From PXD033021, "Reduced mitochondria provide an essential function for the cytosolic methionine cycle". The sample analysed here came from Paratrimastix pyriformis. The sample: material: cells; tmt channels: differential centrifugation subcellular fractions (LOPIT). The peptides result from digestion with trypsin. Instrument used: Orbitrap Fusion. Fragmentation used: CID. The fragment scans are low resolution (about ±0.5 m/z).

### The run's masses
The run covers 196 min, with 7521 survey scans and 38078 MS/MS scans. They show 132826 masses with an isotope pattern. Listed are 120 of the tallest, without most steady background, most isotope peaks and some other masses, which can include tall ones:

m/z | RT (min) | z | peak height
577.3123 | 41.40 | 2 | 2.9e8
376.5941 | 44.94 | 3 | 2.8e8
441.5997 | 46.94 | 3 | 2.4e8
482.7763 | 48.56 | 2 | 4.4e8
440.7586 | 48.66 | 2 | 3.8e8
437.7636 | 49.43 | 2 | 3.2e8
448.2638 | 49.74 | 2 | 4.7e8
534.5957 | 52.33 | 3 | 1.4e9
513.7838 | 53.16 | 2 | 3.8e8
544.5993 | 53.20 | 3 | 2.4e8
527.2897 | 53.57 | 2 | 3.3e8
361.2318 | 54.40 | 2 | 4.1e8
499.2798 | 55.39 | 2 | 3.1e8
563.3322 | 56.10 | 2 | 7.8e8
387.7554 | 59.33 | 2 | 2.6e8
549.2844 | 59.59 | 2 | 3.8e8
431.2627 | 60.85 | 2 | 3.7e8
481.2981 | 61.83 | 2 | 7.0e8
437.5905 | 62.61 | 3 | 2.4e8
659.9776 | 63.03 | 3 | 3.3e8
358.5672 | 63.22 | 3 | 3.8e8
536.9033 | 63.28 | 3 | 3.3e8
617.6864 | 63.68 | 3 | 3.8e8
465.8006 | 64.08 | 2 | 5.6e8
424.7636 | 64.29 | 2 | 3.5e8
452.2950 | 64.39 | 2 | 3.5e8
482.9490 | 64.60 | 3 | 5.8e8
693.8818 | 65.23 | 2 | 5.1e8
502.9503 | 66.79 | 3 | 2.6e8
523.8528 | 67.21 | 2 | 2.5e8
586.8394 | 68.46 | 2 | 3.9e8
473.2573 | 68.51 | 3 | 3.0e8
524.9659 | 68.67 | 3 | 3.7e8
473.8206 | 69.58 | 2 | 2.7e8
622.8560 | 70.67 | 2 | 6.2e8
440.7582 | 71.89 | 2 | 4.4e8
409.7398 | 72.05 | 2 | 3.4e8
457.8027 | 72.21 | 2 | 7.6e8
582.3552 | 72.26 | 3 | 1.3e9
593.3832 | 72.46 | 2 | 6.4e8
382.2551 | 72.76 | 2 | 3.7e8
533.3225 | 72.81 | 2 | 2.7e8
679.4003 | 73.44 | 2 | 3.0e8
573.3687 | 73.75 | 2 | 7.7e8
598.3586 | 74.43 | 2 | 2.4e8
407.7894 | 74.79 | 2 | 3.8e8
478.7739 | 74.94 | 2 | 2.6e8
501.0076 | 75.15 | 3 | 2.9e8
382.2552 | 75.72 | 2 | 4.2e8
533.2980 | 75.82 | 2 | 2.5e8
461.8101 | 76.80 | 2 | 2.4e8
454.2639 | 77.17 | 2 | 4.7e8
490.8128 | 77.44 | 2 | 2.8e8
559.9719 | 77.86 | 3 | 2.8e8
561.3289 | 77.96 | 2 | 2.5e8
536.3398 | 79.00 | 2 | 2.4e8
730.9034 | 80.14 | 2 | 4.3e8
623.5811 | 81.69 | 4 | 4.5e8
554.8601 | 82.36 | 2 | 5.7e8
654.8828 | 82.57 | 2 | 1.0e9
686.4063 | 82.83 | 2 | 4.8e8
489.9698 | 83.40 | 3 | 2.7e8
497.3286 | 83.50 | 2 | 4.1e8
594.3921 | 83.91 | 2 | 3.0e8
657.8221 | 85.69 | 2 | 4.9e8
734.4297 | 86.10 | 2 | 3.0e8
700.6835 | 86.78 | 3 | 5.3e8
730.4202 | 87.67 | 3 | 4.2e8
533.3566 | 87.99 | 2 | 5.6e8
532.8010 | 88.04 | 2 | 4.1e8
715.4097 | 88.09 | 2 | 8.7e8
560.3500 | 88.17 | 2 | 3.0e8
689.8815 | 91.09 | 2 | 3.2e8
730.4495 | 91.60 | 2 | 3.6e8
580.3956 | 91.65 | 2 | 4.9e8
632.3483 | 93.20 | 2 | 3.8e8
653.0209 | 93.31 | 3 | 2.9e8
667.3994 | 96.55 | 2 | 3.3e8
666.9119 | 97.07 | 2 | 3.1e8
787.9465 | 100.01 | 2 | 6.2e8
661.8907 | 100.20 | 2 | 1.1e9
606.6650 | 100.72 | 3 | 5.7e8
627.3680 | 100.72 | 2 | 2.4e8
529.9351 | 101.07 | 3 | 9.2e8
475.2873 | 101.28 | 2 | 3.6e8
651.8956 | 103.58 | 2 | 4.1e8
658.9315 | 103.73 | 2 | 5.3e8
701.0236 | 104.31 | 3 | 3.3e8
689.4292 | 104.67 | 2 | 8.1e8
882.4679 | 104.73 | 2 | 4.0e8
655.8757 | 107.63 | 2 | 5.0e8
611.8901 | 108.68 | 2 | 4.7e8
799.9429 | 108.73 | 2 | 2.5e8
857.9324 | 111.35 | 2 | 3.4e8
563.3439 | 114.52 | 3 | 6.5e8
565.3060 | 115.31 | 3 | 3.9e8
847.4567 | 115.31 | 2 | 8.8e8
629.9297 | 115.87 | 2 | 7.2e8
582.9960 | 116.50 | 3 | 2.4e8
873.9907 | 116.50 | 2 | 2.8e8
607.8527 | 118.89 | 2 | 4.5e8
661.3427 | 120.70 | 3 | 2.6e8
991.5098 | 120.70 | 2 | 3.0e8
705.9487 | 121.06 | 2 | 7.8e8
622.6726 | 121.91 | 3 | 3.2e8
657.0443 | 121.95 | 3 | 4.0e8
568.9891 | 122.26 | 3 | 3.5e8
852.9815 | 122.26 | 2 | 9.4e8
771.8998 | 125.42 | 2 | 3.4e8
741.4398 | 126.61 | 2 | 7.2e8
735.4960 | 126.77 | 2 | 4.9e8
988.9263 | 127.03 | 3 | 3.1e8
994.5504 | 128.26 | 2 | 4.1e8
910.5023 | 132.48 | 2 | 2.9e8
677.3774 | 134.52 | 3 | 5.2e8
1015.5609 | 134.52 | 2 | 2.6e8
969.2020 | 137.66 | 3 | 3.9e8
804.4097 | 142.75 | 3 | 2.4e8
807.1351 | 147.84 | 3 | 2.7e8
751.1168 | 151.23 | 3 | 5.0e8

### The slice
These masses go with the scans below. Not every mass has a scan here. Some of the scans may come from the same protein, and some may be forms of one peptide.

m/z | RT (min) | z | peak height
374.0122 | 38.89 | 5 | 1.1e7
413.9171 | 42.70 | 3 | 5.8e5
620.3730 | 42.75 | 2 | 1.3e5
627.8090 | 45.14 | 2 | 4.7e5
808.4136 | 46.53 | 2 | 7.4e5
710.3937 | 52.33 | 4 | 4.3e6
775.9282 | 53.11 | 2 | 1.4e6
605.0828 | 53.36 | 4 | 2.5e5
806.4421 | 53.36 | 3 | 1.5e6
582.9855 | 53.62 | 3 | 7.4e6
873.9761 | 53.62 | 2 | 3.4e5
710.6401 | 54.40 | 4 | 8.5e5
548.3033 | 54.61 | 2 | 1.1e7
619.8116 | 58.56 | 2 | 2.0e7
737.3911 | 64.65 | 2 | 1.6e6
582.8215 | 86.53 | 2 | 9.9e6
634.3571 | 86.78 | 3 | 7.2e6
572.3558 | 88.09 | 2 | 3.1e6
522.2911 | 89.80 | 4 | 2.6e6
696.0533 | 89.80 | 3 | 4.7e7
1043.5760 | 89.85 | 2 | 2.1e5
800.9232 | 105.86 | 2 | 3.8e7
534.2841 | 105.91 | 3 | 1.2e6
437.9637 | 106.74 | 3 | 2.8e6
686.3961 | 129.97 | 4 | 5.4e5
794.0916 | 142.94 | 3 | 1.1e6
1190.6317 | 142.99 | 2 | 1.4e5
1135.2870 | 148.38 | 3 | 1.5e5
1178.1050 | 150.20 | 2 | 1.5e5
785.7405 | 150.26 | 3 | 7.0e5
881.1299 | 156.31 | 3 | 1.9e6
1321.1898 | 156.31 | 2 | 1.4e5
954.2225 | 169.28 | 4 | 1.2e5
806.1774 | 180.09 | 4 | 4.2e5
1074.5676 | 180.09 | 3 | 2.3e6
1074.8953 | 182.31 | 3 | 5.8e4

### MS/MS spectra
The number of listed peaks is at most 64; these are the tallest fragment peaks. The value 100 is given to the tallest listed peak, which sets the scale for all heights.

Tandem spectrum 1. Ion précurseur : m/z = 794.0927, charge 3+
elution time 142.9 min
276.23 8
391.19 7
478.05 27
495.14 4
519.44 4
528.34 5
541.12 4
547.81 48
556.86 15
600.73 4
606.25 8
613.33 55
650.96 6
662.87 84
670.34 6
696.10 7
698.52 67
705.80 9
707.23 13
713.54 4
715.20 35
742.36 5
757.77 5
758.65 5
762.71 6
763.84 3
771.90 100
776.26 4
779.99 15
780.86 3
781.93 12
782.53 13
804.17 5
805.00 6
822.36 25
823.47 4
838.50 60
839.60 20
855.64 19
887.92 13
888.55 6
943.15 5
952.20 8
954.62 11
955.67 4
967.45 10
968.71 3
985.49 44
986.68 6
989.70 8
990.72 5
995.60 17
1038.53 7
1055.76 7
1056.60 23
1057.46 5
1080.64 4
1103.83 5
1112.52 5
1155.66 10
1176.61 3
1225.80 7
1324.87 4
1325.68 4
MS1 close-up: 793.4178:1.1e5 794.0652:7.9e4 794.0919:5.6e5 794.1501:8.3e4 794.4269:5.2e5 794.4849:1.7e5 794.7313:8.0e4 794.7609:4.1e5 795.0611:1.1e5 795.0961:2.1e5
Best candidate: [TMT6plex]-VLNDAIVTGLVAYDTQSDTR
Confidence in the match: high, 99%
Peak identities: 276.23 is y2, 391.19 is y3, 478.05 is y4 or b7(2+), 556.86 is b9(2+), 606.25 is y5, 613.33 is b10(2+), 662.87 is b11(2+), 698.52 is b12(2+), 707.23 is y6, 742.36 is b5, 779.99 is b13(2+), 822.36 is y7, 823.47 is y7 M+1, 838.50 is b6-NH3, 839.60 is b6-NH3 M+1, 855.64 is b6 or y16(2+), 887.92 is b15(2+), 943.15 is b16-H2O(2+), 952.20 is b16(2+), 954.62 is b7, 955.67 is b7 M+1, 967.45 is y8-H2O, 985.49 is y8, 995.60 is b17(2+), 1055.76 is b8, 1056.60 is y9, 1057.46 is y9 M+1, 1103.83 is b19(2+), 1112.52 is b9, 1155.66 is y10, 1225.80 is b10, 1324.87 is b11, 1325.68 is y12

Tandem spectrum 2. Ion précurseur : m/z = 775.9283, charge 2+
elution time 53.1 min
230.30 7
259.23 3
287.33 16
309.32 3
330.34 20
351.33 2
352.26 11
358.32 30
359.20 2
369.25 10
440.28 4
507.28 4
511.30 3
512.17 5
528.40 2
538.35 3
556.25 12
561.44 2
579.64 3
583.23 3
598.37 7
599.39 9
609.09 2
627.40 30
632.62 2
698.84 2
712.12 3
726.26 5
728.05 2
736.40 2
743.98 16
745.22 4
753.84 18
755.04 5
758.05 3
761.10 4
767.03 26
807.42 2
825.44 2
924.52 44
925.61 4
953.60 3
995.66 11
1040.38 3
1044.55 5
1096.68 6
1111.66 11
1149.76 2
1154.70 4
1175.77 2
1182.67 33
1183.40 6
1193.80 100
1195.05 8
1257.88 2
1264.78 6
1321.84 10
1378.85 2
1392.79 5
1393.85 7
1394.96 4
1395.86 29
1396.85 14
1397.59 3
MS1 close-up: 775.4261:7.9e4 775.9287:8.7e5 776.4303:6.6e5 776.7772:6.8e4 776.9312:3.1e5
Best candidate: [TMT6plex]-GAPTAPTQSAAPPR
Confidence in the match: high, 99%
Peak identities: 259.23 is a1, 287.33 is b1, 330.34 is a2, 351.33 is y3-H2O, 352.26 is y3-NH3, 358.32 is b2, 359.20 is b2 M+1, 369.25 is y3, 440.28 is y4, 511.30 is y5, 528.40 is a4, 538.35 is b4-H2O, 556.25 is b4, 598.37 is y6, 599.39 is a5, 627.40 is b5, 767.03 is p-H2O(2+), 807.42 is b7-H2O, 825.44 is b7, 924.52 is y9, 953.60 is b8, 995.66 is y10, 1096.68 is y11, 1111.66 is b10, 1154.70 is a11, 1175.77 is y12-H2O, 1182.67 is b11, 1193.80 is y12, 1264.78 is y13

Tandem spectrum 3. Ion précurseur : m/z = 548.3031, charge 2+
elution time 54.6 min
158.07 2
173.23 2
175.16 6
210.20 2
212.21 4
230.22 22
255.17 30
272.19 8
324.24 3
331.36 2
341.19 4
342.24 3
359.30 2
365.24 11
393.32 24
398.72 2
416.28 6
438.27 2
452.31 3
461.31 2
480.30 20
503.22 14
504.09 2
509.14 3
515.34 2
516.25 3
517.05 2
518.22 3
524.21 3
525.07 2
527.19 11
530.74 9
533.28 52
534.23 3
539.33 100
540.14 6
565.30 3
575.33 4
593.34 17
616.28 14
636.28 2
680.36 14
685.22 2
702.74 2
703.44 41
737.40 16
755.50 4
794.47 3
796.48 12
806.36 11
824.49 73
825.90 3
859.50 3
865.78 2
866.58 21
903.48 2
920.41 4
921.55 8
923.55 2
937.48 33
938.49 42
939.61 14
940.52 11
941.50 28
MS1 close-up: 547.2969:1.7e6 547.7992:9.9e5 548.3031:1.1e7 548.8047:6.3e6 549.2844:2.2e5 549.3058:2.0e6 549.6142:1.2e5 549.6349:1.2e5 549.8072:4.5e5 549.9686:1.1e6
Best candidate: [TMT6plex]-YSISGSPR
Confidence in the match: high, 99%
Peak identities: 158.07 is y1-NH3, 175.16 is y1, 255.17 is y2-NH3, 272.19 is y2, 341.19 is y3-H2O, 359.30 is y3, 365.24 is a1, 393.32 is b1, 416.28 is y4, 452.31 is a2, 480.30 is b2, 503.22 is y5, 504.09 is y5 M+1, 539.33 is p-H2O(2+), 565.30 is a3, 575.33 is b3-H2O, 593.34 is b3, 616.28 is y6, 680.36 is b4, 703.44 is y7, 737.40 is b5, 796.48 is a6, 806.36 is b6-H2O, 824.49 is b6, 903.48 is b7-H2O, 921.55 is b7

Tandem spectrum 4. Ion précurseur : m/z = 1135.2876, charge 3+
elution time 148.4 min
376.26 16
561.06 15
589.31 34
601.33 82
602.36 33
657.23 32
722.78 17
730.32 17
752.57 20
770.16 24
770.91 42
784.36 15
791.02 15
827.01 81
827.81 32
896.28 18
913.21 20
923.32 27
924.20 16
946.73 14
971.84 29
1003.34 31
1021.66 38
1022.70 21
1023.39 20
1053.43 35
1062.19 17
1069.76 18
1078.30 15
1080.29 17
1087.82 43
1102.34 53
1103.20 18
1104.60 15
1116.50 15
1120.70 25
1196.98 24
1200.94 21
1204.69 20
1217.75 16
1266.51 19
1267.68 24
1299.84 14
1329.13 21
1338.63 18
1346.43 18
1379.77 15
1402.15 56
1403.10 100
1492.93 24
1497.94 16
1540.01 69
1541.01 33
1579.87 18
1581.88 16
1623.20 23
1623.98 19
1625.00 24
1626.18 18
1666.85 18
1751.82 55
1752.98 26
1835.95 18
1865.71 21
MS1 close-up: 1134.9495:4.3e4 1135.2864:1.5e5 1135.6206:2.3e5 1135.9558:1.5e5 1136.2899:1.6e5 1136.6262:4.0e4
Best candidate: [TMT6plex]-ETEYGNVDELLSGDLPELLK[TMT6plex]EPQK[TMT6plex]
Confidence in the match: high, 99%
Peak identities: 376.26 is y1, 589.31 is b3, 601.33 is y3, 602.36 is y3 M+1, 730.32 is y4, 752.57 is b4, 770.91 is y9(2+), 827.01 is y10(2+), 913.21 is y12(2+), 923.32 is b6, 924.20 is b6 M+1, 1069.76 is y15(2+) or y5-H2O, 1087.82 is y5, 1102.34 is b18(2+), 1200.94 is y6, 1266.51 is b9, 1379.77 is b10, 1402.15 is b21(2+), 1492.93 is b11, 1540.01 is y9, 1541.01 is y9 M+1, 1579.87 is b12, 1751.82 is b14, 1752.98 is b14 M+1

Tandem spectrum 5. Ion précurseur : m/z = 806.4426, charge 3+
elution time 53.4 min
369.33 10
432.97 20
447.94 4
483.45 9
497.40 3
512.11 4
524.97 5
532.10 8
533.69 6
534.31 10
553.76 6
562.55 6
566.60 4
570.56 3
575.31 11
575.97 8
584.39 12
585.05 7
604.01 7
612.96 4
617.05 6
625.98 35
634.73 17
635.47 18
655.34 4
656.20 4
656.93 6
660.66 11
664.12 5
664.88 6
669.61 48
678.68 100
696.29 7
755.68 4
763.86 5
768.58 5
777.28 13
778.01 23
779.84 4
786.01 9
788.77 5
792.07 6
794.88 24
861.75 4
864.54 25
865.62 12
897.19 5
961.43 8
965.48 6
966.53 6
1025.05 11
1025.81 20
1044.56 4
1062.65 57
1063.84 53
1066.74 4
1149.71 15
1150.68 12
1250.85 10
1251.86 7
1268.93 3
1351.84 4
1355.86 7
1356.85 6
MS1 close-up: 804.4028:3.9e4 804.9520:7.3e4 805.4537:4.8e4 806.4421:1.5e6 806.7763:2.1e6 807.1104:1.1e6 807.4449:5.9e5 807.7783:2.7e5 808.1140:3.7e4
Best candidate: [TMT6plex]-RAPAPATATTTSPTPAAQQPPR
Confidence in the match: high, 99%
Peak identities: 369.33 is y3, 432.97 is y8(2+), 447.94 is b7(2+), 483.45 is b8(2+) or y9(2+), 497.40 is y4, 534.31 is b9(2+), 575.31 is y11(2+), 584.39 is b10(2+), 625.98 is y12(2+), 634.73 is b11(2+), 669.61 is b12-H2O(2+), 678.68 is b12(2+), 777.28 is b14(2+), 861.75 is b16(2+), 864.54 is y8, 865.62 is y8 M+1, 961.43 is b18(2+), 1025.05 is b19(2+), 1044.56 is y10-H2O, 1062.65 is y10, 1066.74 is b9, 1149.71 is y11, 1250.85 is y12 or b11-H2O, 1268.93 is b11, 1351.84 is y13, 1355.86 is b12, 1356.85 is b12 M+1

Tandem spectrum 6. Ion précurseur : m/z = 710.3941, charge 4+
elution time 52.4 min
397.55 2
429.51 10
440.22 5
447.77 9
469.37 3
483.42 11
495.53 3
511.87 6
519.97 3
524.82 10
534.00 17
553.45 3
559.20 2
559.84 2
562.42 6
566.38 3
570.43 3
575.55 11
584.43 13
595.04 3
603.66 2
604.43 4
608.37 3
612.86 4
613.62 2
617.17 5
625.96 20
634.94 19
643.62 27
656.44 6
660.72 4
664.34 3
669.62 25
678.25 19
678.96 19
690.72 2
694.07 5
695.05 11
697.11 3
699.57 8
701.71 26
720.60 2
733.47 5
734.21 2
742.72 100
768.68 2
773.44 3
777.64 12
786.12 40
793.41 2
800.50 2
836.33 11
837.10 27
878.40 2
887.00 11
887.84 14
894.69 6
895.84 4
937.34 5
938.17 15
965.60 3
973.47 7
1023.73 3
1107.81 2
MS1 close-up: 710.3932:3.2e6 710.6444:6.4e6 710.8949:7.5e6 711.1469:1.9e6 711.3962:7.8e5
Compared with scan 5, the neutral mass is about 421.24 Da heavier. Recurring here: that scan's b7(2+), b9(2+), b10(2+), b11(2+), b12(2+) and b14(2+). Shifted by that mass, divided by the ion's charge: that scan's y11(2+) to 786.12 (y15(2+) here), y12(2+) to 836.33 (y16(2+) here).
Best candidate: [TMT6plex]-RAPAPATATTTSPTPAAQQPPRPAPR
Confidence in the match: high, 99%
Peak identities: 447.77 is b7(2+), 483.42 is b8(2+), 534.00 is b9(2+), 584.43 is b10(2+), 608.37 is b4-NH3, 634.94 is b11(2+), 678.25 is b12(2+), 694.07 is y13(2+), 742.72 is y14(2+), 777.64 is b14(2+), 786.12 is y15(2+), 793.41 is b6, 836.33 is y16(2+), 887.00 is y17(2+), 894.69 is b7, 895.84 is b7 M+1, 965.60 is b8, 1023.73 is y20(2+)

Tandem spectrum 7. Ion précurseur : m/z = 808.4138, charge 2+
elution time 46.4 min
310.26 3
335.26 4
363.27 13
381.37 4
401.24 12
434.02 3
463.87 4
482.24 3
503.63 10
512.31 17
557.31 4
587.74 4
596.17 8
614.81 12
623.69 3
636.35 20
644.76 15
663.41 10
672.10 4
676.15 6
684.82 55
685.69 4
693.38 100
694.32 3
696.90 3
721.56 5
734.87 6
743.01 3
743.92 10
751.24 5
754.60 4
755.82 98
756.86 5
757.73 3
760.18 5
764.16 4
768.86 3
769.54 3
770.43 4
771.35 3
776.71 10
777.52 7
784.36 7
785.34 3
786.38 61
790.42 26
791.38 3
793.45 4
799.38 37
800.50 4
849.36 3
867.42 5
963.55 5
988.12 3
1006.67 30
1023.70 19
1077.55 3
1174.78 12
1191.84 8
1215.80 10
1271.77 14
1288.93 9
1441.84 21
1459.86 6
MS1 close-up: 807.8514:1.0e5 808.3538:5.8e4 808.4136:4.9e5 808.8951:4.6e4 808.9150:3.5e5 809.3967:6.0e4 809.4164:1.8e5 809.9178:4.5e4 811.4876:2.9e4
Best candidate: [Acetyl]-STPPPAPPGSQRPER
Confidence in the match: high, 98%
Peak identities: 310.26 is b3-H2O, 401.24 is y3, 463.87 is y8(2+), 503.63 is y9-H2O(2+), 512.31 is y9(2+), 693.38 is y13(2+), 743.92 is y14(2+), 754.60 is y6-H2O, 769.54 is b8-H2O, 799.38 is p-H2O(2+), 1006.67 is y9-NH3, 1023.70 is y9, 1174.78 is y11-NH3, 1191.84 is y11, 1215.80 is b12, 1271.77 is y12-NH3, 1288.93 is y12, 1441.84 is b14

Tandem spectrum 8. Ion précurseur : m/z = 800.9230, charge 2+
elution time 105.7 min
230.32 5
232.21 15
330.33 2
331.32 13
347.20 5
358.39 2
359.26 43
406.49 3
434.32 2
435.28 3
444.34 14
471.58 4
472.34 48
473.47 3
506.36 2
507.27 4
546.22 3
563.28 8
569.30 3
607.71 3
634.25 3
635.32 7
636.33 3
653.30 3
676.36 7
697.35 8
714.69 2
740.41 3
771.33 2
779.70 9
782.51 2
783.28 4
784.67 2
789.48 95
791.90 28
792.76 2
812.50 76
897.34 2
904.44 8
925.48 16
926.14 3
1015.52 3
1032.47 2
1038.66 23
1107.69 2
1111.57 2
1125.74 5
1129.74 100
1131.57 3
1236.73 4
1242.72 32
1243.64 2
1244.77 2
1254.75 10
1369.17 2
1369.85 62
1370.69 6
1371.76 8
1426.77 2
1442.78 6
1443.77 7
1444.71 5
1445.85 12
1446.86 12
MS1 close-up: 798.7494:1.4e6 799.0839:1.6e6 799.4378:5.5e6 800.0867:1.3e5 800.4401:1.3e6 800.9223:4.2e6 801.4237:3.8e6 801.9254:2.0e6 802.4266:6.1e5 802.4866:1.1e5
Best candidate: [TMT6plex]-ELPQDLLSEDGR
Confidence in the match: high, 99%
Peak identities: 232.21 is y2, 331.32 is a1, 347.20 is y3, 359.26 is b1, 444.34 is a2, 472.34 is b2, 473.47 is b2 M+1, 546.22 is y5-NH3, 563.28 is y5, 569.30 is b3, 676.36 is y6, 697.35 is b4, 789.48 is y7, 791.90 is p-H2O(2+), 812.50 is b5, 904.44 is y8, 925.48 is b6, 1015.52 is y9-NH3, 1032.47 is y9, 1038.66 is b7, 1107.69 is b8-H2O, 1111.57 is y10-H2O, 1125.74 is b8, 1129.74 is y10, 1236.73 is b9-H2O, 1242.72 is y11, 1243.64 is y11 M+1, 1254.75 is b9, 1369.85 is b10, 1370.69 is b10 M+1, 1426.77 is b11

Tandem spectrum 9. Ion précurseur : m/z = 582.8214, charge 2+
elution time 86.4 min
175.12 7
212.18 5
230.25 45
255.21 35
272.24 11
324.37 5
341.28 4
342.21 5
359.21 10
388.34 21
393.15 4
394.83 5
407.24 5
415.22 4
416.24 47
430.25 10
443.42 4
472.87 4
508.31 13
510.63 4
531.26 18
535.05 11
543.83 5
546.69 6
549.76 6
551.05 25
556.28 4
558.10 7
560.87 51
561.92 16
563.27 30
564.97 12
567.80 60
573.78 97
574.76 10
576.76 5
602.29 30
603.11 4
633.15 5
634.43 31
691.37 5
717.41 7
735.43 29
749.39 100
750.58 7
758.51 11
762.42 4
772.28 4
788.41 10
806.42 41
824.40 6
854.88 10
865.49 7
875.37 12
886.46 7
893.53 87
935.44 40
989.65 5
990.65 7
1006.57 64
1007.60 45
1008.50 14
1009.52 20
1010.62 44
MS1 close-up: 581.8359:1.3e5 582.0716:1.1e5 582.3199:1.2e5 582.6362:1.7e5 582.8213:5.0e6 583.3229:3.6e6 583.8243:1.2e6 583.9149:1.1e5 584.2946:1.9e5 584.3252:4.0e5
Best candidate: [TMT6plex]-WFATASPR
Confidence in the match: high, 99%
Peak identities: 175.12 is y1, 272.24 is y2, 341.28 is y3-H2O, 342.21 is y3-NH3, 359.21 is y3, 388.34 is a1, 416.24 is b1, 430.25 is y4, 531.26 is y5, 563.27 is b2, 573.78 is p-H2O(2+), 602.29 is y6, 603.11 is y6 M+1, 634.43 is b3, 717.41 is b4-H2O, 735.43 is b4, 749.39 is y7, 750.58 is y7 M+1, 788.41 is b5-H2O, 806.42 is b5, 865.49 is a6, 875.37 is b6-H2O, 893.53 is b6, 990.65 is b7

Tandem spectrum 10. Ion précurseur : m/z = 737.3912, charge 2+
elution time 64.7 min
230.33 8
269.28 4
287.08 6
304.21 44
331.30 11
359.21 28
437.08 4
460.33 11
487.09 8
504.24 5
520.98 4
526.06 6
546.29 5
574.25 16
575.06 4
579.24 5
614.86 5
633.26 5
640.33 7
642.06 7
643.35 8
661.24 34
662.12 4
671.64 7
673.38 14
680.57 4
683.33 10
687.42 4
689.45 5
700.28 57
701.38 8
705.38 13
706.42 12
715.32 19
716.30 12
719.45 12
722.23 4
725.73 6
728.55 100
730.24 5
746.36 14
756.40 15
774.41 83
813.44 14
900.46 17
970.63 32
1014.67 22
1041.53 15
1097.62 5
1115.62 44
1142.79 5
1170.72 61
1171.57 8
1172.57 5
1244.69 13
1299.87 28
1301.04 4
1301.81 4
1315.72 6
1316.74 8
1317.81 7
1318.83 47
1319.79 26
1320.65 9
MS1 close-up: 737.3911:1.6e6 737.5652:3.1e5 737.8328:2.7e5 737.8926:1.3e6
Best candidate: [TMT6plex]-ETNSLPVAEER
Confidence in the match: high, 99%
Peak identities: 287.08 is y2-NH3, 304.21 is y2, 331.30 is a1, 359.21 is b1, 460.33 is b2, 487.09 is y4-NH3, 504.24 is y4, 546.29 is a3, 574.25 is b3, 575.06 is b3 M+1, 633.26 is a4, 643.35 is b4-H2O, 661.24 is b4, 662.12 is b4 M+1, 683.33 is y6-NH3, 700.28 is y6, 701.38 is y6 M+1, 728.55 is p-H2O(2+), 746.36 is a5, 756.40 is b5-H2O, 774.41 is b5, 813.44 is y7, 900.46 is y8, 970.63 is b7, 1014.67 is y9, 1041.53 is b8, 1097.62 is y10-H2O, 1115.62 is y10, 1170.72 is b9, 1171.57 is b9 M+1, 1299.87 is b10, 1301.04 is b10 M+1

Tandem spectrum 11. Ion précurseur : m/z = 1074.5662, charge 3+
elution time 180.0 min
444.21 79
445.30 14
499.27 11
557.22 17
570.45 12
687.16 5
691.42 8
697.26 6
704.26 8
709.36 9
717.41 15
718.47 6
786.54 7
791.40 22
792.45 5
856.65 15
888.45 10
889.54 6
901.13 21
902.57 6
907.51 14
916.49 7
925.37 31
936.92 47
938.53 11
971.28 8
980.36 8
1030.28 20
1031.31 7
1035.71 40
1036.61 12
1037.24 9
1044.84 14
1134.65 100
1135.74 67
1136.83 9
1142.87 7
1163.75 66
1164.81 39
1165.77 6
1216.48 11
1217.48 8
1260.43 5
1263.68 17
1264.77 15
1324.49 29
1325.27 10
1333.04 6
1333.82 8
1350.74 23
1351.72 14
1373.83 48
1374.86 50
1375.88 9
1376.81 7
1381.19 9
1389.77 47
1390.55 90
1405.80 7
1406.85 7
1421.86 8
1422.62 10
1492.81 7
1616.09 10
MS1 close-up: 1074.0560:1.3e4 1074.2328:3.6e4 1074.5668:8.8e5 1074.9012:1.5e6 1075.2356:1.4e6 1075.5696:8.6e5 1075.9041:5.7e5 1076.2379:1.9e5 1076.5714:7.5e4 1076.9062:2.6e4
Best candidate: [TMT6plex]-NLLFGNFQPLPTSAAASEPVFSFLPGDR
Confidence in the match: high, 99%
Peak identities: 444.21 is y4, 445.30 is y4 M+1, 557.22 is y5, 570.45 is b3, 717.41 is b4, 718.47 is b4 M+1, 786.54 is b12(2+), 791.40 is y7, 792.45 is y7 M+1, 856.65 is b14-H2O(2+), 888.45 is b6, 889.54 is b6 M+1, 901.13 is b15(2+), 925.37 is y18(2+), 936.92 is b16(2+), 938.53 is y8, 971.28 is b17-H2O(2+), 980.36 is b17(2+), 1030.28 is y20(2+), 1035.71 is b7 or b18-H2O(2+), 1044.84 is b18(2+), 1134.65 is y10, 1135.74 is y10 M+1, 1142.87 is b20(2+), 1163.75 is b8, 1164.81 is b8 M+1, 1216.48 is b21(2+), 1263.68 is y11, 1264.77 is y11 M+1, 1324.49 is b23-H2O(2+), 1350.74 is y12, 1351.72 is y12 M+1, 1373.83 is b10, 1389.77 is b24(2+), 1421.86 is y13, 1492.81 is y14

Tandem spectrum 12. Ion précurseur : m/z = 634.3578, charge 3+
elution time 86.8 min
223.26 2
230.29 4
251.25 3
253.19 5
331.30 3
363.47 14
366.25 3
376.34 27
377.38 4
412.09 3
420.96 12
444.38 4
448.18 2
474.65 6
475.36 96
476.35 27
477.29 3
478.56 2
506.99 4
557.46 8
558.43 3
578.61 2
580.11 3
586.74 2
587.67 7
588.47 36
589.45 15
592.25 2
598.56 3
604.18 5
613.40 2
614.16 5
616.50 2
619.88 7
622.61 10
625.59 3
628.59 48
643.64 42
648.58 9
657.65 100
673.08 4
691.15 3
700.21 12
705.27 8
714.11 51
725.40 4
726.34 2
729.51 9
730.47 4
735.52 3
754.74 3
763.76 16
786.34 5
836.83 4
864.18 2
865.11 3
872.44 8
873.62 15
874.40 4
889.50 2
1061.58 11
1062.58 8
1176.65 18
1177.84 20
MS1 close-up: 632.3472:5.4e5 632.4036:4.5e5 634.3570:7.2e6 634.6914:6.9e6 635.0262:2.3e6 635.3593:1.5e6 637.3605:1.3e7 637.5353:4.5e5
Best candidate: [TMT6plex]-TLLATC[Carbamidomethyl]GDDHIVK[TMT6plex]
Confidence in the match: high, 99%
Peak identities: 331.30 is b1, 363.47 is y4(2+), 376.34 is y1, 377.38 is y1 M+1, 420.96 is y5(2+), 444.38 is b2, 475.36 is y2, 476.35 is y2 M+1, 478.56 is y6(2+), 506.99 is y7(2+), 557.46 is b3, 558.43 is b3 M+1, 588.47 is y3, 589.45 is y3 M+1, 648.58 is b10-H2O(2+), 657.65 is b10(2+), 673.08 is y10(2+), 714.11 is b11(2+), 725.40 is y4, 726.34 is y4 M+1, 729.51 is b5 or y11(2+), 763.76 is b12(2+), 889.50 is b6, 1061.58 is b8, 1062.58 is b8 M+1, 1176.65 is b9

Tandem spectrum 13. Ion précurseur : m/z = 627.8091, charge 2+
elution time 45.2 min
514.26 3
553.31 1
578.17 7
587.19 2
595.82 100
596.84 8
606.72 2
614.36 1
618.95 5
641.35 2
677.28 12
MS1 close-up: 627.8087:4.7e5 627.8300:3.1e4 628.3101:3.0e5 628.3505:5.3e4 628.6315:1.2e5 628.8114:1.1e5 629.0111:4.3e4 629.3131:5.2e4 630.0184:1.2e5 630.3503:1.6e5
Best candidate: [TMT6plex]-ANFDQQM[Oxidation]R
Confidence in the match: low, 60%
Peak identities: 578.17 is y4, 618.95 is p-H2O(2+), 677.28 is b4

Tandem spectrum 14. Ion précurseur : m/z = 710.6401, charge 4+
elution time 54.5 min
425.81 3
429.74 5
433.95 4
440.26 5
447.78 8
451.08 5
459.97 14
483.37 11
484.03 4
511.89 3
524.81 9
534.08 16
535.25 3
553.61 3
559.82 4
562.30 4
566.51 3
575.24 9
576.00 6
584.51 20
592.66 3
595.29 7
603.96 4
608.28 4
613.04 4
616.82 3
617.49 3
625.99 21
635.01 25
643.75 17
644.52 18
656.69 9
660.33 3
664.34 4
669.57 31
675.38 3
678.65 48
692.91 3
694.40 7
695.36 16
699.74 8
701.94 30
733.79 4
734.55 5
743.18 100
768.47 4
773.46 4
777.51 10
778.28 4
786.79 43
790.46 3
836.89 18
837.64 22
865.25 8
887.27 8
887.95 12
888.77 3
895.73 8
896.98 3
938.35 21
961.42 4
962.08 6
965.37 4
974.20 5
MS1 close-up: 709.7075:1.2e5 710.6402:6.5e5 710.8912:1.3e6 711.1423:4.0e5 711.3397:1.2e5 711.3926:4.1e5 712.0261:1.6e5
Compared with scan 6, this peptide measures about 0.98 Da heavier. Shared peaks include that scan's b7(2+), b8(2+), b9(2+), b10(2+), b11(2+), b12(2+) and y14(2+).
Best candidate: [TMT6plex]-RAPAPATATTTSPTPAAQ[Deamidated]QPPRPAPR
Confidence in the match: medium, 75%
Runners-up: [TMT6plex]-RAPAPATATTTSPTPAAQQ[Deamidated]PPRPAPR [very low, 15%]
Localization is not certain.
Peak identities (best match): 447.78 is b7(2+), 459.97 is y8(2+), 483.37 is b8(2+), 534.08 is b9(2+), 584.51 is b10(2+), 625.99 is y18(3+) or b11-H2O(2+), 635.01 is b11(2+), 678.65 is b12(2+), 743.18 is y14(2+), 777.51 is b14(2+) or y15-H2O(2+), 786.79 is y15(2+), 790.46 is y7, 836.89 is y16(2+), 887.95 is y17(2+) or b17-H2O(2+), 938.35 is y18(2+)

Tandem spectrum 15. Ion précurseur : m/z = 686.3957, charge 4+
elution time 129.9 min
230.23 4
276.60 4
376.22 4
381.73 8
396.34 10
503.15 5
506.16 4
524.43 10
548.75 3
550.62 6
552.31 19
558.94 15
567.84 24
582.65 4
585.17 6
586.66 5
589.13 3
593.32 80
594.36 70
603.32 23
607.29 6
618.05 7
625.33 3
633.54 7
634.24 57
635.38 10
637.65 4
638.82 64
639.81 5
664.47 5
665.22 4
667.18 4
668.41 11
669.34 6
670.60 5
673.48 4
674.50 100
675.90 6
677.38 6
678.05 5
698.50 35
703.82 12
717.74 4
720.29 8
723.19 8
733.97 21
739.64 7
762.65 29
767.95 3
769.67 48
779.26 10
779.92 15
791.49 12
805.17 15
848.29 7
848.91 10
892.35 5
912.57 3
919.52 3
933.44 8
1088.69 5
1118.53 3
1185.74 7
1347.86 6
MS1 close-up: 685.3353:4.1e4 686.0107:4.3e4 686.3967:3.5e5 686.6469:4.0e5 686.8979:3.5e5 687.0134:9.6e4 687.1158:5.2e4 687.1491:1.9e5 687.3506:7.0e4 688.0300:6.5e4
Best candidate: [TMT6plex]-YLTLAQQSAAAPLPPK[TMT6plex]PIQNY
Confidence in the match: high, 99%
Peak identities: 396.34 is b5(2+), 506.16 is b2, 524.43 is b7(2+), 567.84 is b8(2+), 593.32 is y8(2+), 603.32 is b9(2+), 607.29 is b3, 634.24 is y5, 635.38 is y5 M+1, 638.82 is b10(2+), 674.50 is b11(2+), 698.50 is y10(2+), 720.29 is b4, 723.19 is b12(2+), 733.97 is y11(2+), 769.67 is y12(2+), 779.92 is b13(2+), 791.49 is b5, 805.17 is y13(2+), 848.91 is y14(2+), 912.57 is y15(2+), 919.52 is b6, 1088.69 is y7, 1185.74 is y8, 1347.86 is b11

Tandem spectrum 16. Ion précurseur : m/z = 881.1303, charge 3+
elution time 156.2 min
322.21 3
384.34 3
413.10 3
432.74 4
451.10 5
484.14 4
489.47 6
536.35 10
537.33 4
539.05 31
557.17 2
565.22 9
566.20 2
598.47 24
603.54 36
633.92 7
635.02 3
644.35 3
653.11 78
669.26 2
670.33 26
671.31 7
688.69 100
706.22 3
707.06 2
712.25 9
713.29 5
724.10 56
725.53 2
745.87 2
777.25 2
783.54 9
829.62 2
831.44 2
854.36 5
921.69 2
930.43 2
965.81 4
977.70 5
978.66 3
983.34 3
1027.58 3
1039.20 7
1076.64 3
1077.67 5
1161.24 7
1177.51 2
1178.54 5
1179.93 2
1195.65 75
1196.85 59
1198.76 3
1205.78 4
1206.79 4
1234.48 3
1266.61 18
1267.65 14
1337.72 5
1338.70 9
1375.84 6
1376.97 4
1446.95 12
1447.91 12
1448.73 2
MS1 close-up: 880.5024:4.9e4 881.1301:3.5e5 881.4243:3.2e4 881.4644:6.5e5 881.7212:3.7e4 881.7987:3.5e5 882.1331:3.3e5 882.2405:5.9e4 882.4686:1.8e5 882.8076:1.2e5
Best candidate: [TMT6plex]-TPELPPLVEVAAPDEAAFNEFR
Confidence in the match: high, 99%
Peak identities: 322.21 is y2, 539.05 is b8(2+), 565.22 is y4, 566.20 is y4 M+1, 598.47 is y10(2+), 603.54 is b9(2+), 633.92 is y11(2+), 653.11 is b10(2+), 669.26 is y12(2+), 670.33 is b4, 671.31 is b4 M+1, 688.69 is b11(2+), 712.25 is y5, 713.29 is y5 M+1, 724.10 is b12(2+), 783.54 is y6 or y14(2+), 854.36 is y7, 977.70 is b7, 978.66 is b7 M+1, 983.34 is y8, 1039.20 is b18(2+), 1076.64 is b8, 1178.54 is y10-NH3, 1195.65 is y10, 1205.78 is b9, 1266.61 is y11, 1267.65 is y11 M+1, 1337.72 is y12, 1375.84 is b11, 1376.97 is b11 M+1, 1446.95 is b12, 1447.91 is b12 M+1

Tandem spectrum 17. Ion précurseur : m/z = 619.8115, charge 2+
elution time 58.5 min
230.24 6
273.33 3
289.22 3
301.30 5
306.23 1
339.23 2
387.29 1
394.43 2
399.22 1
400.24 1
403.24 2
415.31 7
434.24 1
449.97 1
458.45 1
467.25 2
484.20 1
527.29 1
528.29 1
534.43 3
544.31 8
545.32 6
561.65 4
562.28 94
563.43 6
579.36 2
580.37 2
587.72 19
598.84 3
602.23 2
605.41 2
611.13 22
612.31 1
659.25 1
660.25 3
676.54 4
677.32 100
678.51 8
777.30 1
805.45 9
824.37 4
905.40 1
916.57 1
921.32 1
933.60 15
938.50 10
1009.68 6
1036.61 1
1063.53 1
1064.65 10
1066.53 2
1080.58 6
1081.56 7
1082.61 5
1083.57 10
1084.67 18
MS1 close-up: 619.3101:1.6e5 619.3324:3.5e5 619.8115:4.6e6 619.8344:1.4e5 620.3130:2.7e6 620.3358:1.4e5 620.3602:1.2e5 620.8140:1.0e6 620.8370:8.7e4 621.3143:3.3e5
Best candidate: [TMT6plex]-ANFDQQMR
Confidence in the match: high, 99%
Peak identities: 273.33 is a1, 289.22 is y2-NH3, 301.30 is b1, 306.23 is y2, 339.23 is y5(2+), 415.31 is b2, 434.24 is y3, 534.43 is a3, 562.28 is y4, 563.43 is y4 M+1, 611.13 is p-H2O(2+), 677.32 is y5, 678.51 is y5 M+1, 805.45 is b5, 824.37 is y6, 933.60 is b6, 938.50 is y7, 1064.65 is b7

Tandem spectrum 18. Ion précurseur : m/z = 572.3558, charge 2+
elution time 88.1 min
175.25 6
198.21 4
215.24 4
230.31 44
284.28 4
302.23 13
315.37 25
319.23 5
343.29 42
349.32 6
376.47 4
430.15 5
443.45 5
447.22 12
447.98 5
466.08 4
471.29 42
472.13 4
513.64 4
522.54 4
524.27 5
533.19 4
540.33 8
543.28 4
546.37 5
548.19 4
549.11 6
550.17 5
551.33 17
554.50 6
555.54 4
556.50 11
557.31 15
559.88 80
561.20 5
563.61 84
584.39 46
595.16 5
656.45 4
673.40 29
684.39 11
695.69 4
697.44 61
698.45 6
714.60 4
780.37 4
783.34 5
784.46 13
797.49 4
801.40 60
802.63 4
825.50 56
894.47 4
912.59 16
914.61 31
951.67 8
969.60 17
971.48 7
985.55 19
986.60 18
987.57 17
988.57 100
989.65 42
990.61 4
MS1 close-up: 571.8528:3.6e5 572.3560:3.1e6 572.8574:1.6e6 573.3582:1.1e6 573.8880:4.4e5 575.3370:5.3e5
Best candidate: [TMT6plex]-LQLLQSGR
Confidence in the match: high, 99%
Peak identities: 175.25 is y1, 302.23 is y3-NH3, 315.37 is a1, 319.23 is y3, 343.29 is b1, 430.15 is y4-NH3, 443.45 is a2, 447.22 is y4, 471.29 is b2, 472.13 is b2 M+1, 543.28 is y5-NH3, 556.50 is a3, 563.61 is p-H2O(2+), 584.39 is b3, 656.45 is y6-NH3, 673.40 is y6, 697.44 is b4, 698.45 is b4 M+1, 783.34 is y7-H2O, 784.46 is y7-NH3, 797.49 is a5, 801.40 is y7, 825.50 is b5, 894.47 is b6-H2O, 912.59 is b6, 951.67 is b7-H2O, 969.60 is b7

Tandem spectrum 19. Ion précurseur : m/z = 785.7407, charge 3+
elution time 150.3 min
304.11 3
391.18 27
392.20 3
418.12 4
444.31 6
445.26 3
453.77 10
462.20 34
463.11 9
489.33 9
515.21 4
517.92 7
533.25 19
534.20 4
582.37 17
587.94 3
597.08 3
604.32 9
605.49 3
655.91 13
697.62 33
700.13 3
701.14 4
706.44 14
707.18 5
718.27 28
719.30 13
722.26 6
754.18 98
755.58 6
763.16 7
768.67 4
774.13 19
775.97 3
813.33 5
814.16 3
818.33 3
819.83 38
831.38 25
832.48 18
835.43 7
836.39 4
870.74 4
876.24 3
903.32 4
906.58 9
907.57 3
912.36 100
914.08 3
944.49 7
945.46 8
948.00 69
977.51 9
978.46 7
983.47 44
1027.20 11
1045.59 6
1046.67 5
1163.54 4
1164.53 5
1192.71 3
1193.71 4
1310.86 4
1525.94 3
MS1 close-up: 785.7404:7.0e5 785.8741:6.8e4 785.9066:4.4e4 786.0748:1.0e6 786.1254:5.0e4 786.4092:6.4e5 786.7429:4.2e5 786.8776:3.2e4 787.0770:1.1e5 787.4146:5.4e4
Best candidate: [TMT6plex]-DTEFLAAGEFTLINAAASER
Confidence in the match: high, 99%
Peak identities: 304.11 is y2, 391.18 is y3, 392.20 is y3 M+1, 453.77 is b6(2+), 462.20 is y4, 463.11 is y4 M+1, 489.33 is b7(2+), 515.21 is y5-H2O, 533.25 is y5, 534.20 is y5 M+1, 582.37 is b9(2+), 587.94 is y11-H2O(2+), 597.08 is y11(2+), 604.32 is y6, 605.49 is y6 M+1, 655.91 is b10(2+), 697.62 is b11-H2O(2+), 706.44 is b11(2+), 718.27 is y7, 719.30 is y7 M+1, 722.26 is b4, 754.18 is b12-H2O(2+), 813.33 is y8-H2O, 819.83 is b13(2+), 831.38 is y8, 835.43 is b5, 836.39 is b5 M+1, 906.58 is b6, 907.57 is b6 M+1, 912.36 is b15(2+), 944.49 is y9, 977.51 is b7, 978.46 is b7 M+1, 983.47 is b17(2+), 1045.59 is y10, 1163.54 is b9, 1192.71 is y11

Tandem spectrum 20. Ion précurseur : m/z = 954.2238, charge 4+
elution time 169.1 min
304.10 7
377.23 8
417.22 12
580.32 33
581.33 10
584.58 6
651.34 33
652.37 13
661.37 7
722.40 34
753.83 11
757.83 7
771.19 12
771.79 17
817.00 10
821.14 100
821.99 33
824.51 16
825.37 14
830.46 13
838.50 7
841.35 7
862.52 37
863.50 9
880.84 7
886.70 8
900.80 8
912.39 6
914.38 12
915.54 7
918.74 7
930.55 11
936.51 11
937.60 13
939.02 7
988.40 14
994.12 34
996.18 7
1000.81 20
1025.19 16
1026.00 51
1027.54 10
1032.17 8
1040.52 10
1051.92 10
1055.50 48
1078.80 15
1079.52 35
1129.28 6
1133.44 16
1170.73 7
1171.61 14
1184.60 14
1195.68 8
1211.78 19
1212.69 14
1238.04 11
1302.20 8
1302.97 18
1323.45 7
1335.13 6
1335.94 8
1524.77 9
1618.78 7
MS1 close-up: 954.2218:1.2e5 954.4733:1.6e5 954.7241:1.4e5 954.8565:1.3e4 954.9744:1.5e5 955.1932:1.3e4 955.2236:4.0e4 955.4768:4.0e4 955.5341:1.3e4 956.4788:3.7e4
Best candidate: [TMT6plex]-EK[TMT6plex]QEEFEYVPYVEEMTLC[Carbamidomethyl]DTLAAYLER
Confidence in the match: fairly high, 90%
Peak identities: 304.10 is y2, 417.22 is y3, 580.32 is y4, 581.33 is y4 M+1, 651.34 is y5, 652.37 is y5 M+1, 722.40 is y6, 771.79 is b8(2+), 821.14 is b9(2+), 936.51 is y8, 1000.81 is b12(2+), 1211.78 is y10, 1212.69 is y10 M+1, 1302.20 is b17(2+), 1524.77 is b8-NH3

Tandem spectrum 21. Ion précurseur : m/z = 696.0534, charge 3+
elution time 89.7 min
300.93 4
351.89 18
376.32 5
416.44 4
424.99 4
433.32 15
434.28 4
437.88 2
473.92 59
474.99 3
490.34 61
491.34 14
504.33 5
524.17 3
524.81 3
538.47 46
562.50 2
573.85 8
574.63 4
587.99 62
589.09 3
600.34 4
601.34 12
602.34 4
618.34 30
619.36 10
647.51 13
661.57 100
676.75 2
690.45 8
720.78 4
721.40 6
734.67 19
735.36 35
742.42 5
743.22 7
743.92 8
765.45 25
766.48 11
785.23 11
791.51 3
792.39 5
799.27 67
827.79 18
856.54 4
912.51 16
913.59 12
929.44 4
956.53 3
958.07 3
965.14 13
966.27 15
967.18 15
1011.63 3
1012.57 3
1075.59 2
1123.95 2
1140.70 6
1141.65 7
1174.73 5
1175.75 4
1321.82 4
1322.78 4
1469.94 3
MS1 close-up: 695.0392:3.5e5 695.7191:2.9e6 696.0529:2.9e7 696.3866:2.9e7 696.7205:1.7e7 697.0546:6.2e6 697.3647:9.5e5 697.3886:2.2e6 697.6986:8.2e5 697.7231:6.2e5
Best candidate: [TMT6plex]-K[TMT6plex]DEDEVFFQGGK[TMT6plex]
Confidence in the match: high, 99%
Peak identities: 351.89 is b2(2+), 376.32 is y1, 433.32 is y2, 434.28 is y2 M+1, 473.92 is b4(2+), 490.34 is y3, 491.34 is y3 M+1, 538.47 is b5(2+), 587.99 is b6(2+), 600.34 is y4-H2O, 601.34 is y4-NH3, 602.34 is y4-NH3 M+1, 618.34 is y4, 619.36 is y4 M+1, 661.57 is b7(2+), 735.36 is b8(2+), 765.45 is y5, 766.48 is y5 M+1, 799.27 is b9(2+), 827.79 is b10(2+), 912.51 is y6, 929.44 is b4-NH3, 1011.63 is y7, 1075.59 is b5, 1140.70 is y8, 1174.73 is b6, 1175.75 is b6 M+1, 1321.82 is b7

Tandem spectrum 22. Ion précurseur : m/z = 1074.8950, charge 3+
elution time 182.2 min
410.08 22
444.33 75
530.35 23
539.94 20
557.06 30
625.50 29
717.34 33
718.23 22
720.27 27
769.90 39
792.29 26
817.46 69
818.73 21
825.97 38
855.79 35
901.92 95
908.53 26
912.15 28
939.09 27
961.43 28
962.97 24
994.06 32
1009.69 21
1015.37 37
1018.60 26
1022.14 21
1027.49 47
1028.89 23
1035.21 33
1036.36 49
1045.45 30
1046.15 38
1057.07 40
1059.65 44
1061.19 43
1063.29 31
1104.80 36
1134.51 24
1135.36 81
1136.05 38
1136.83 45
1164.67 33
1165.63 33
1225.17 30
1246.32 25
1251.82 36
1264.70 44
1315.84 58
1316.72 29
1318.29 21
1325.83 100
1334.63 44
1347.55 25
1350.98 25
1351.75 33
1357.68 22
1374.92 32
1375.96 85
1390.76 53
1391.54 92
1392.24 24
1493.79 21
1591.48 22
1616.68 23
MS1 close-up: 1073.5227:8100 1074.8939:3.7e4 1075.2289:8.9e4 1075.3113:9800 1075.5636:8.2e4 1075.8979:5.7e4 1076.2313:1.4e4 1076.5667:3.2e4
Best candidate: [TMT6plex]-NLLFGN[Deamidated]FQPLPTSAAASEPVFSFLPGDR
Confidence in the match: very low, 35%
Runners-up: [TMT6plex]-N[Deamidated]LLFGNFQPLPTSAAASEPVFSFLPGDR [very low, 25%]; [TMT6plex]-NLLFGNFQ[Deamidated]PLPTSAAASEPVFSFLPGDR [very low, 20%]
Localization is not certain.
Peak identities (best match): 444.33 is y4, 557.06 is y5, 717.34 is b4, 825.97 is y16(2+), 901.92 is b15(2+), 1018.60 is b7-H2O, 1036.36 is b18-H2O(2+) or b7, 1045.45 is b18(2+), 1134.51 is y10, 1164.67 is b8, 1225.17 is y23(2+), 1318.29 is y25-H2O(2+), 1357.68 is b10-NH3, 1374.92 is b10 or y26-H2O(2+)

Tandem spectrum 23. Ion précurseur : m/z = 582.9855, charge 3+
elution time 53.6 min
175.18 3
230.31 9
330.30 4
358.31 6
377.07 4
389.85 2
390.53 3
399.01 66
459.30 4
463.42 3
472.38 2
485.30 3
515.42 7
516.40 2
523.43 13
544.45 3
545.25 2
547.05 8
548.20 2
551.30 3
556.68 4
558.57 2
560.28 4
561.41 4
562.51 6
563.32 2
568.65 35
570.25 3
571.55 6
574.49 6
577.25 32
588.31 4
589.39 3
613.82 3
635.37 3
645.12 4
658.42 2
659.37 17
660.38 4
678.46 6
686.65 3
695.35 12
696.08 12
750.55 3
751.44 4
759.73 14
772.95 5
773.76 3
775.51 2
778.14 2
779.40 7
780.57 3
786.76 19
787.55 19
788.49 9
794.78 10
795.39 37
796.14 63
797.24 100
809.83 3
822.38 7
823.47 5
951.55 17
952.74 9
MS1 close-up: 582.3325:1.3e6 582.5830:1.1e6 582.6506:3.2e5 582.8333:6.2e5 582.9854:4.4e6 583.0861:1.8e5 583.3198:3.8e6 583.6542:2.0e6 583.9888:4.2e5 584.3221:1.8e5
Best candidate: [TMT6plex]-QTEAYETYK[TMT6plex]R
Confidence in the match: high, 99%
Peak identities: 175.18 is y1, 230.31 is b2(2+), 358.31 is b1, 399.01 is y4(2+), 459.30 is b2, 463.42 is y5(2+), 560.28 is a3, 577.25 is p-H2O(3+), 588.31 is b3, 659.37 is b4, 660.38 is b4 M+1, 695.35 is y3 or y9(2+), 786.76 is b9(2+), 796.14 is y4, 822.38 is b5, 823.47 is b5 M+1, 951.55 is b6, 952.74 is b6 M+1

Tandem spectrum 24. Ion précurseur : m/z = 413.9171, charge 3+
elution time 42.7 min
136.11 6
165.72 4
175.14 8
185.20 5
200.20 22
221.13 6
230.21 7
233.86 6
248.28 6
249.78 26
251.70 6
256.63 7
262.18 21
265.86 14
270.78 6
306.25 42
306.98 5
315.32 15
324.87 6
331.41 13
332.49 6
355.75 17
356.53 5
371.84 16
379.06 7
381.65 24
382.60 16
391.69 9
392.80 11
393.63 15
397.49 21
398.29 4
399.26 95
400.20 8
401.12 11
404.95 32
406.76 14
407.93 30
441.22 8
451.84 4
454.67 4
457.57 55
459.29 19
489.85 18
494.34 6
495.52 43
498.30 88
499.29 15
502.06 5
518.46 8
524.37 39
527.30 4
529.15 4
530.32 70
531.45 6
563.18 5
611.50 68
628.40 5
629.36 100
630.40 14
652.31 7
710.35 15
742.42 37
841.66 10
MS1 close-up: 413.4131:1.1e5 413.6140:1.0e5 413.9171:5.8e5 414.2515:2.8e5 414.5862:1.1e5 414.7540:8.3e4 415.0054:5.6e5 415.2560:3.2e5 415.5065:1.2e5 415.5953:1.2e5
Best candidate: [TMT6plex]-QTAVLVHSR
Confidence in the match: high, 99%
Peak identities: 175.14 is y1, 200.20 is y3(2+), 249.78 is y4(2+), 262.18 is y2, 265.86 is b3(2+), 306.25 is y5(2+), 315.32 is b4(2+), 355.75 is y6(2+), 371.84 is b5(2+), 391.69 is y7(2+), 399.26 is y3, 400.20 is y3 M+1, 407.93 is p-H2O(3+), 459.29 is b2, 489.85 is b7(2+), 498.30 is y4, 499.29 is y4 M+1, 524.37 is b8-H2O(2+), 530.32 is b3, 531.45 is b3 M+1, 611.50 is y5, 629.36 is b4, 630.40 is b4 M+1, 710.35 is y6, 742.42 is b5, 841.66 is b6

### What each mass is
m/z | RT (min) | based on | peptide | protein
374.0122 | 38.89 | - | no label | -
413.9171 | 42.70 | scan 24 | [TMT6plex]-QTAVLVHSR | Cytosolic iron-sulfur protein assembly protein CIAO1 homolog (A0ABQ8USK4)
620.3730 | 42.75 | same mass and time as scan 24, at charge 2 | [TMT6plex]-QTAVLVHSR | Cytosolic iron-sulfur protein assembly protein CIAO1 homolog (A0ABQ8USK4)
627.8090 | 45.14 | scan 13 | [TMT6plex]-ANFDQQM[Oxidation]R (uncertain) | Cytosolic iron-sulfur protein assembly protein CIAO1 homolog (A0ABQ8USK4), if the peptide is right
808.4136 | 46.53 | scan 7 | [Acetyl]-STPPPAPPGSQRPER | Uncharacterized protein (A0ABQ8UV70)
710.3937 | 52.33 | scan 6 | [TMT6plex]-RAPAPATATTTSPTPAAQQPPRPAPR | Cytosolic iron-sulfur protein assembly protein CIAO1 homolog (A0ABQ8USK4)
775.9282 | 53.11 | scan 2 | [TMT6plex]-GAPTAPTQSAAPPR | Uncharacterized protein (A0ABQ8UV70)
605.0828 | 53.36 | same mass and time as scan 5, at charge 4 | [TMT6plex]-RAPAPATATTTSPTPAAQQPPR | Cytosolic iron-sulfur protein assembly protein CIAO1 homolog (A0ABQ8USK4)
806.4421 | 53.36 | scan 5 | [TMT6plex]-RAPAPATATTTSPTPAAQQPPR | Cytosolic iron-sulfur protein assembly protein CIAO1 homolog (A0ABQ8USK4)
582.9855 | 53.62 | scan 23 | [TMT6plex]-QTEAYETYK[TMT6plex]R | Cytosolic iron-sulfur protein assembly protein CIAO1 homolog (A0ABQ8USK4)
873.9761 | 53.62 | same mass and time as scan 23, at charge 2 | [TMT6plex]-QTEAYETYK[TMT6plex]R | Cytosolic iron-sulfur protein assembly protein CIAO1 homolog (A0ABQ8USK4)
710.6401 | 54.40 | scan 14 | [TMT6plex]-RAPAPATATTTSPTPAAQ[Deamidated]QPPRPAPR (site uncertain) | Cytosolic iron-sulfur protein assembly protein CIAO1 homolog (A0ABQ8USK4)
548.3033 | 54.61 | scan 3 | [TMT6plex]-YSISGSPR | Uncharacterized protein (A0ABQ8UHA3)
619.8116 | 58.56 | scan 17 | [TMT6plex]-ANFDQQMR | Cytosolic iron-sulfur protein assembly protein CIAO1 homolog (A0ABQ8USK4)
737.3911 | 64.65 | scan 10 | [TMT6plex]-ETNSLPVAEER | Cytosolic iron-sulfur protein assembly protein CIAO1 homolog (A0ABQ8USK4)
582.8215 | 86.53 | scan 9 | [TMT6plex]-WFATASPR | Uncharacterized protein (A0ABQ8UHA3)
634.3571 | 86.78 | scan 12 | [TMT6plex]-TLLATC[Carbamidomethyl]GDDHIVK[TMT6plex] | Cytosolic iron-sulfur protein assembly protein CIAO1 homolog (A0ABQ8USK4)
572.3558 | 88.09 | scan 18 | [TMT6plex]-LQLLQSGR | Uncharacterized protein (A0ABQ8UV70)
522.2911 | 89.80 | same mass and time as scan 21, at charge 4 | [TMT6plex]-K[TMT6plex]DEDEVFFQGGK[TMT6plex] | Cytosolic iron-sulfur protein assembly protein CIAO1 homolog (A0ABQ8USK4)
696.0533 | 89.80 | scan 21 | [TMT6plex]-K[TMT6plex]DEDEVFFQGGK[TMT6plex] | Cytosolic iron-sulfur protein assembly protein CIAO1 homolog (A0ABQ8USK4)
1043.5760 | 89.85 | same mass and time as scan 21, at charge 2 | [TMT6plex]-K[TMT6plex]DEDEVFFQGGK[TMT6plex] | Cytosolic iron-sulfur protein assembly protein CIAO1 homolog (A0ABQ8USK4)
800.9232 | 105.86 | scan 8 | [TMT6plex]-ELPQDLLSEDGR | Cytosolic iron-sulfur protein assembly protein CIAO1 homolog (A0ABQ8USK4)
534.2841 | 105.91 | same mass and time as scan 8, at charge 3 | [TMT6plex]-ELPQDLLSEDGR | Cytosolic iron-sulfur protein assembly protein CIAO1 homolog (A0ABQ8USK4)
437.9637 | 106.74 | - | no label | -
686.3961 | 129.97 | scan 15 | [TMT6plex]-YLTLAQQSAAAPLPPK[TMT6plex]PIQNY | Uncharacterized protein (A0ABQ8UHA3)
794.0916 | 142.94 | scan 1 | [TMT6plex]-VLNDAIVTGLVAYDTQSDTR | Uncharacterized protein (A0ABQ8UHA3)
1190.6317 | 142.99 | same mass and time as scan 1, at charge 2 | [TMT6plex]-VLNDAIVTGLVAYDTQSDTR | Uncharacterized protein (A0ABQ8UHA3)
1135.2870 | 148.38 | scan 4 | [TMT6plex]-ETEYGNVDELLSGDLPELLK[TMT6plex]EPQK[TMT6plex] | Uncharacterized protein (A0ABQ8UV70)
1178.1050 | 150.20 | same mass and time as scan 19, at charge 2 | [TMT6plex]-DTEFLAAGEFTLINAAASER | Uncharacterized protein (A0ABQ8UHA3)
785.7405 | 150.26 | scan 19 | [TMT6plex]-DTEFLAAGEFTLINAAASER | Uncharacterized protein (A0ABQ8UHA3)
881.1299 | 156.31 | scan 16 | [TMT6plex]-TPELPPLVEVAAPDEAAFNEFR | Cytosolic iron-sulfur protein assembly protein CIAO1 homolog (A0ABQ8USK4)
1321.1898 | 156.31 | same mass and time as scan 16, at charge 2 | [TMT6plex]-TPELPPLVEVAAPDEAAFNEFR | Cytosolic iron-sulfur protein assembly protein CIAO1 homolog (A0ABQ8USK4)
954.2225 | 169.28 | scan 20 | [TMT6plex]-EK[TMT6plex]QEEFEYVPYVEEMTLC[Carbamidomethyl]DTLAAYLER | Cytosolic iron-sulfur protein assembly protein CIAO1 homolog (A0ABQ8USK4)
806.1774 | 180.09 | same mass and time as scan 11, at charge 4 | [TMT6plex]-NLLFGNFQPLPTSAAASEPVFSFLPGDR | Uncharacterized protein (A0ABQ8UHA3)
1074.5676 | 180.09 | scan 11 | [TMT6plex]-NLLFGNFQPLPTSAAASEPVFSFLPGDR | Uncharacterized protein (A0ABQ8UHA3)
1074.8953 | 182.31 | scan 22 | [TMT6plex]-NLLFGN[Deamidated]FQPLPTSAAASEPVFSFLPGDR (only a guess) | Uncharacterized protein (A0ABQ8UHA3), if the peptide is right

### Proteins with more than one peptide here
- Scans 1, 3, 9, 11, 15 and 19: 6 peptides of Uncharacterized protein (PAPYR_5575, A0ABQ8UHA3). These scans cover residues 23-42, 87-114, 367-402 and 916-936 of its 936 residues. Scan 22 may belong here too.
- Scans 2, 4, 7 and 18: 4 peptides of Uncharacterized protein (PAPYR_2303, A0ABQ8UV70). These scans cover residues 2-16, 53-76, 373-380 and 492-505 of its 505 residues.
- Scans 5, 6, 8, 10, 12, 14, 16, 17, 20, 21, 23 and 24: 11 peptides of Cytosolic iron-sulfur protein assembly protein CIAO1 homolog (PAPYR_1294, A0ABQ8USK4). These scans cover residues 266-278, 394-423, 538-548, 655-664, 702-728, 749-760, 766-777, 794-802 and 854-879 of its 948 residues. Scan 13 may belong here too.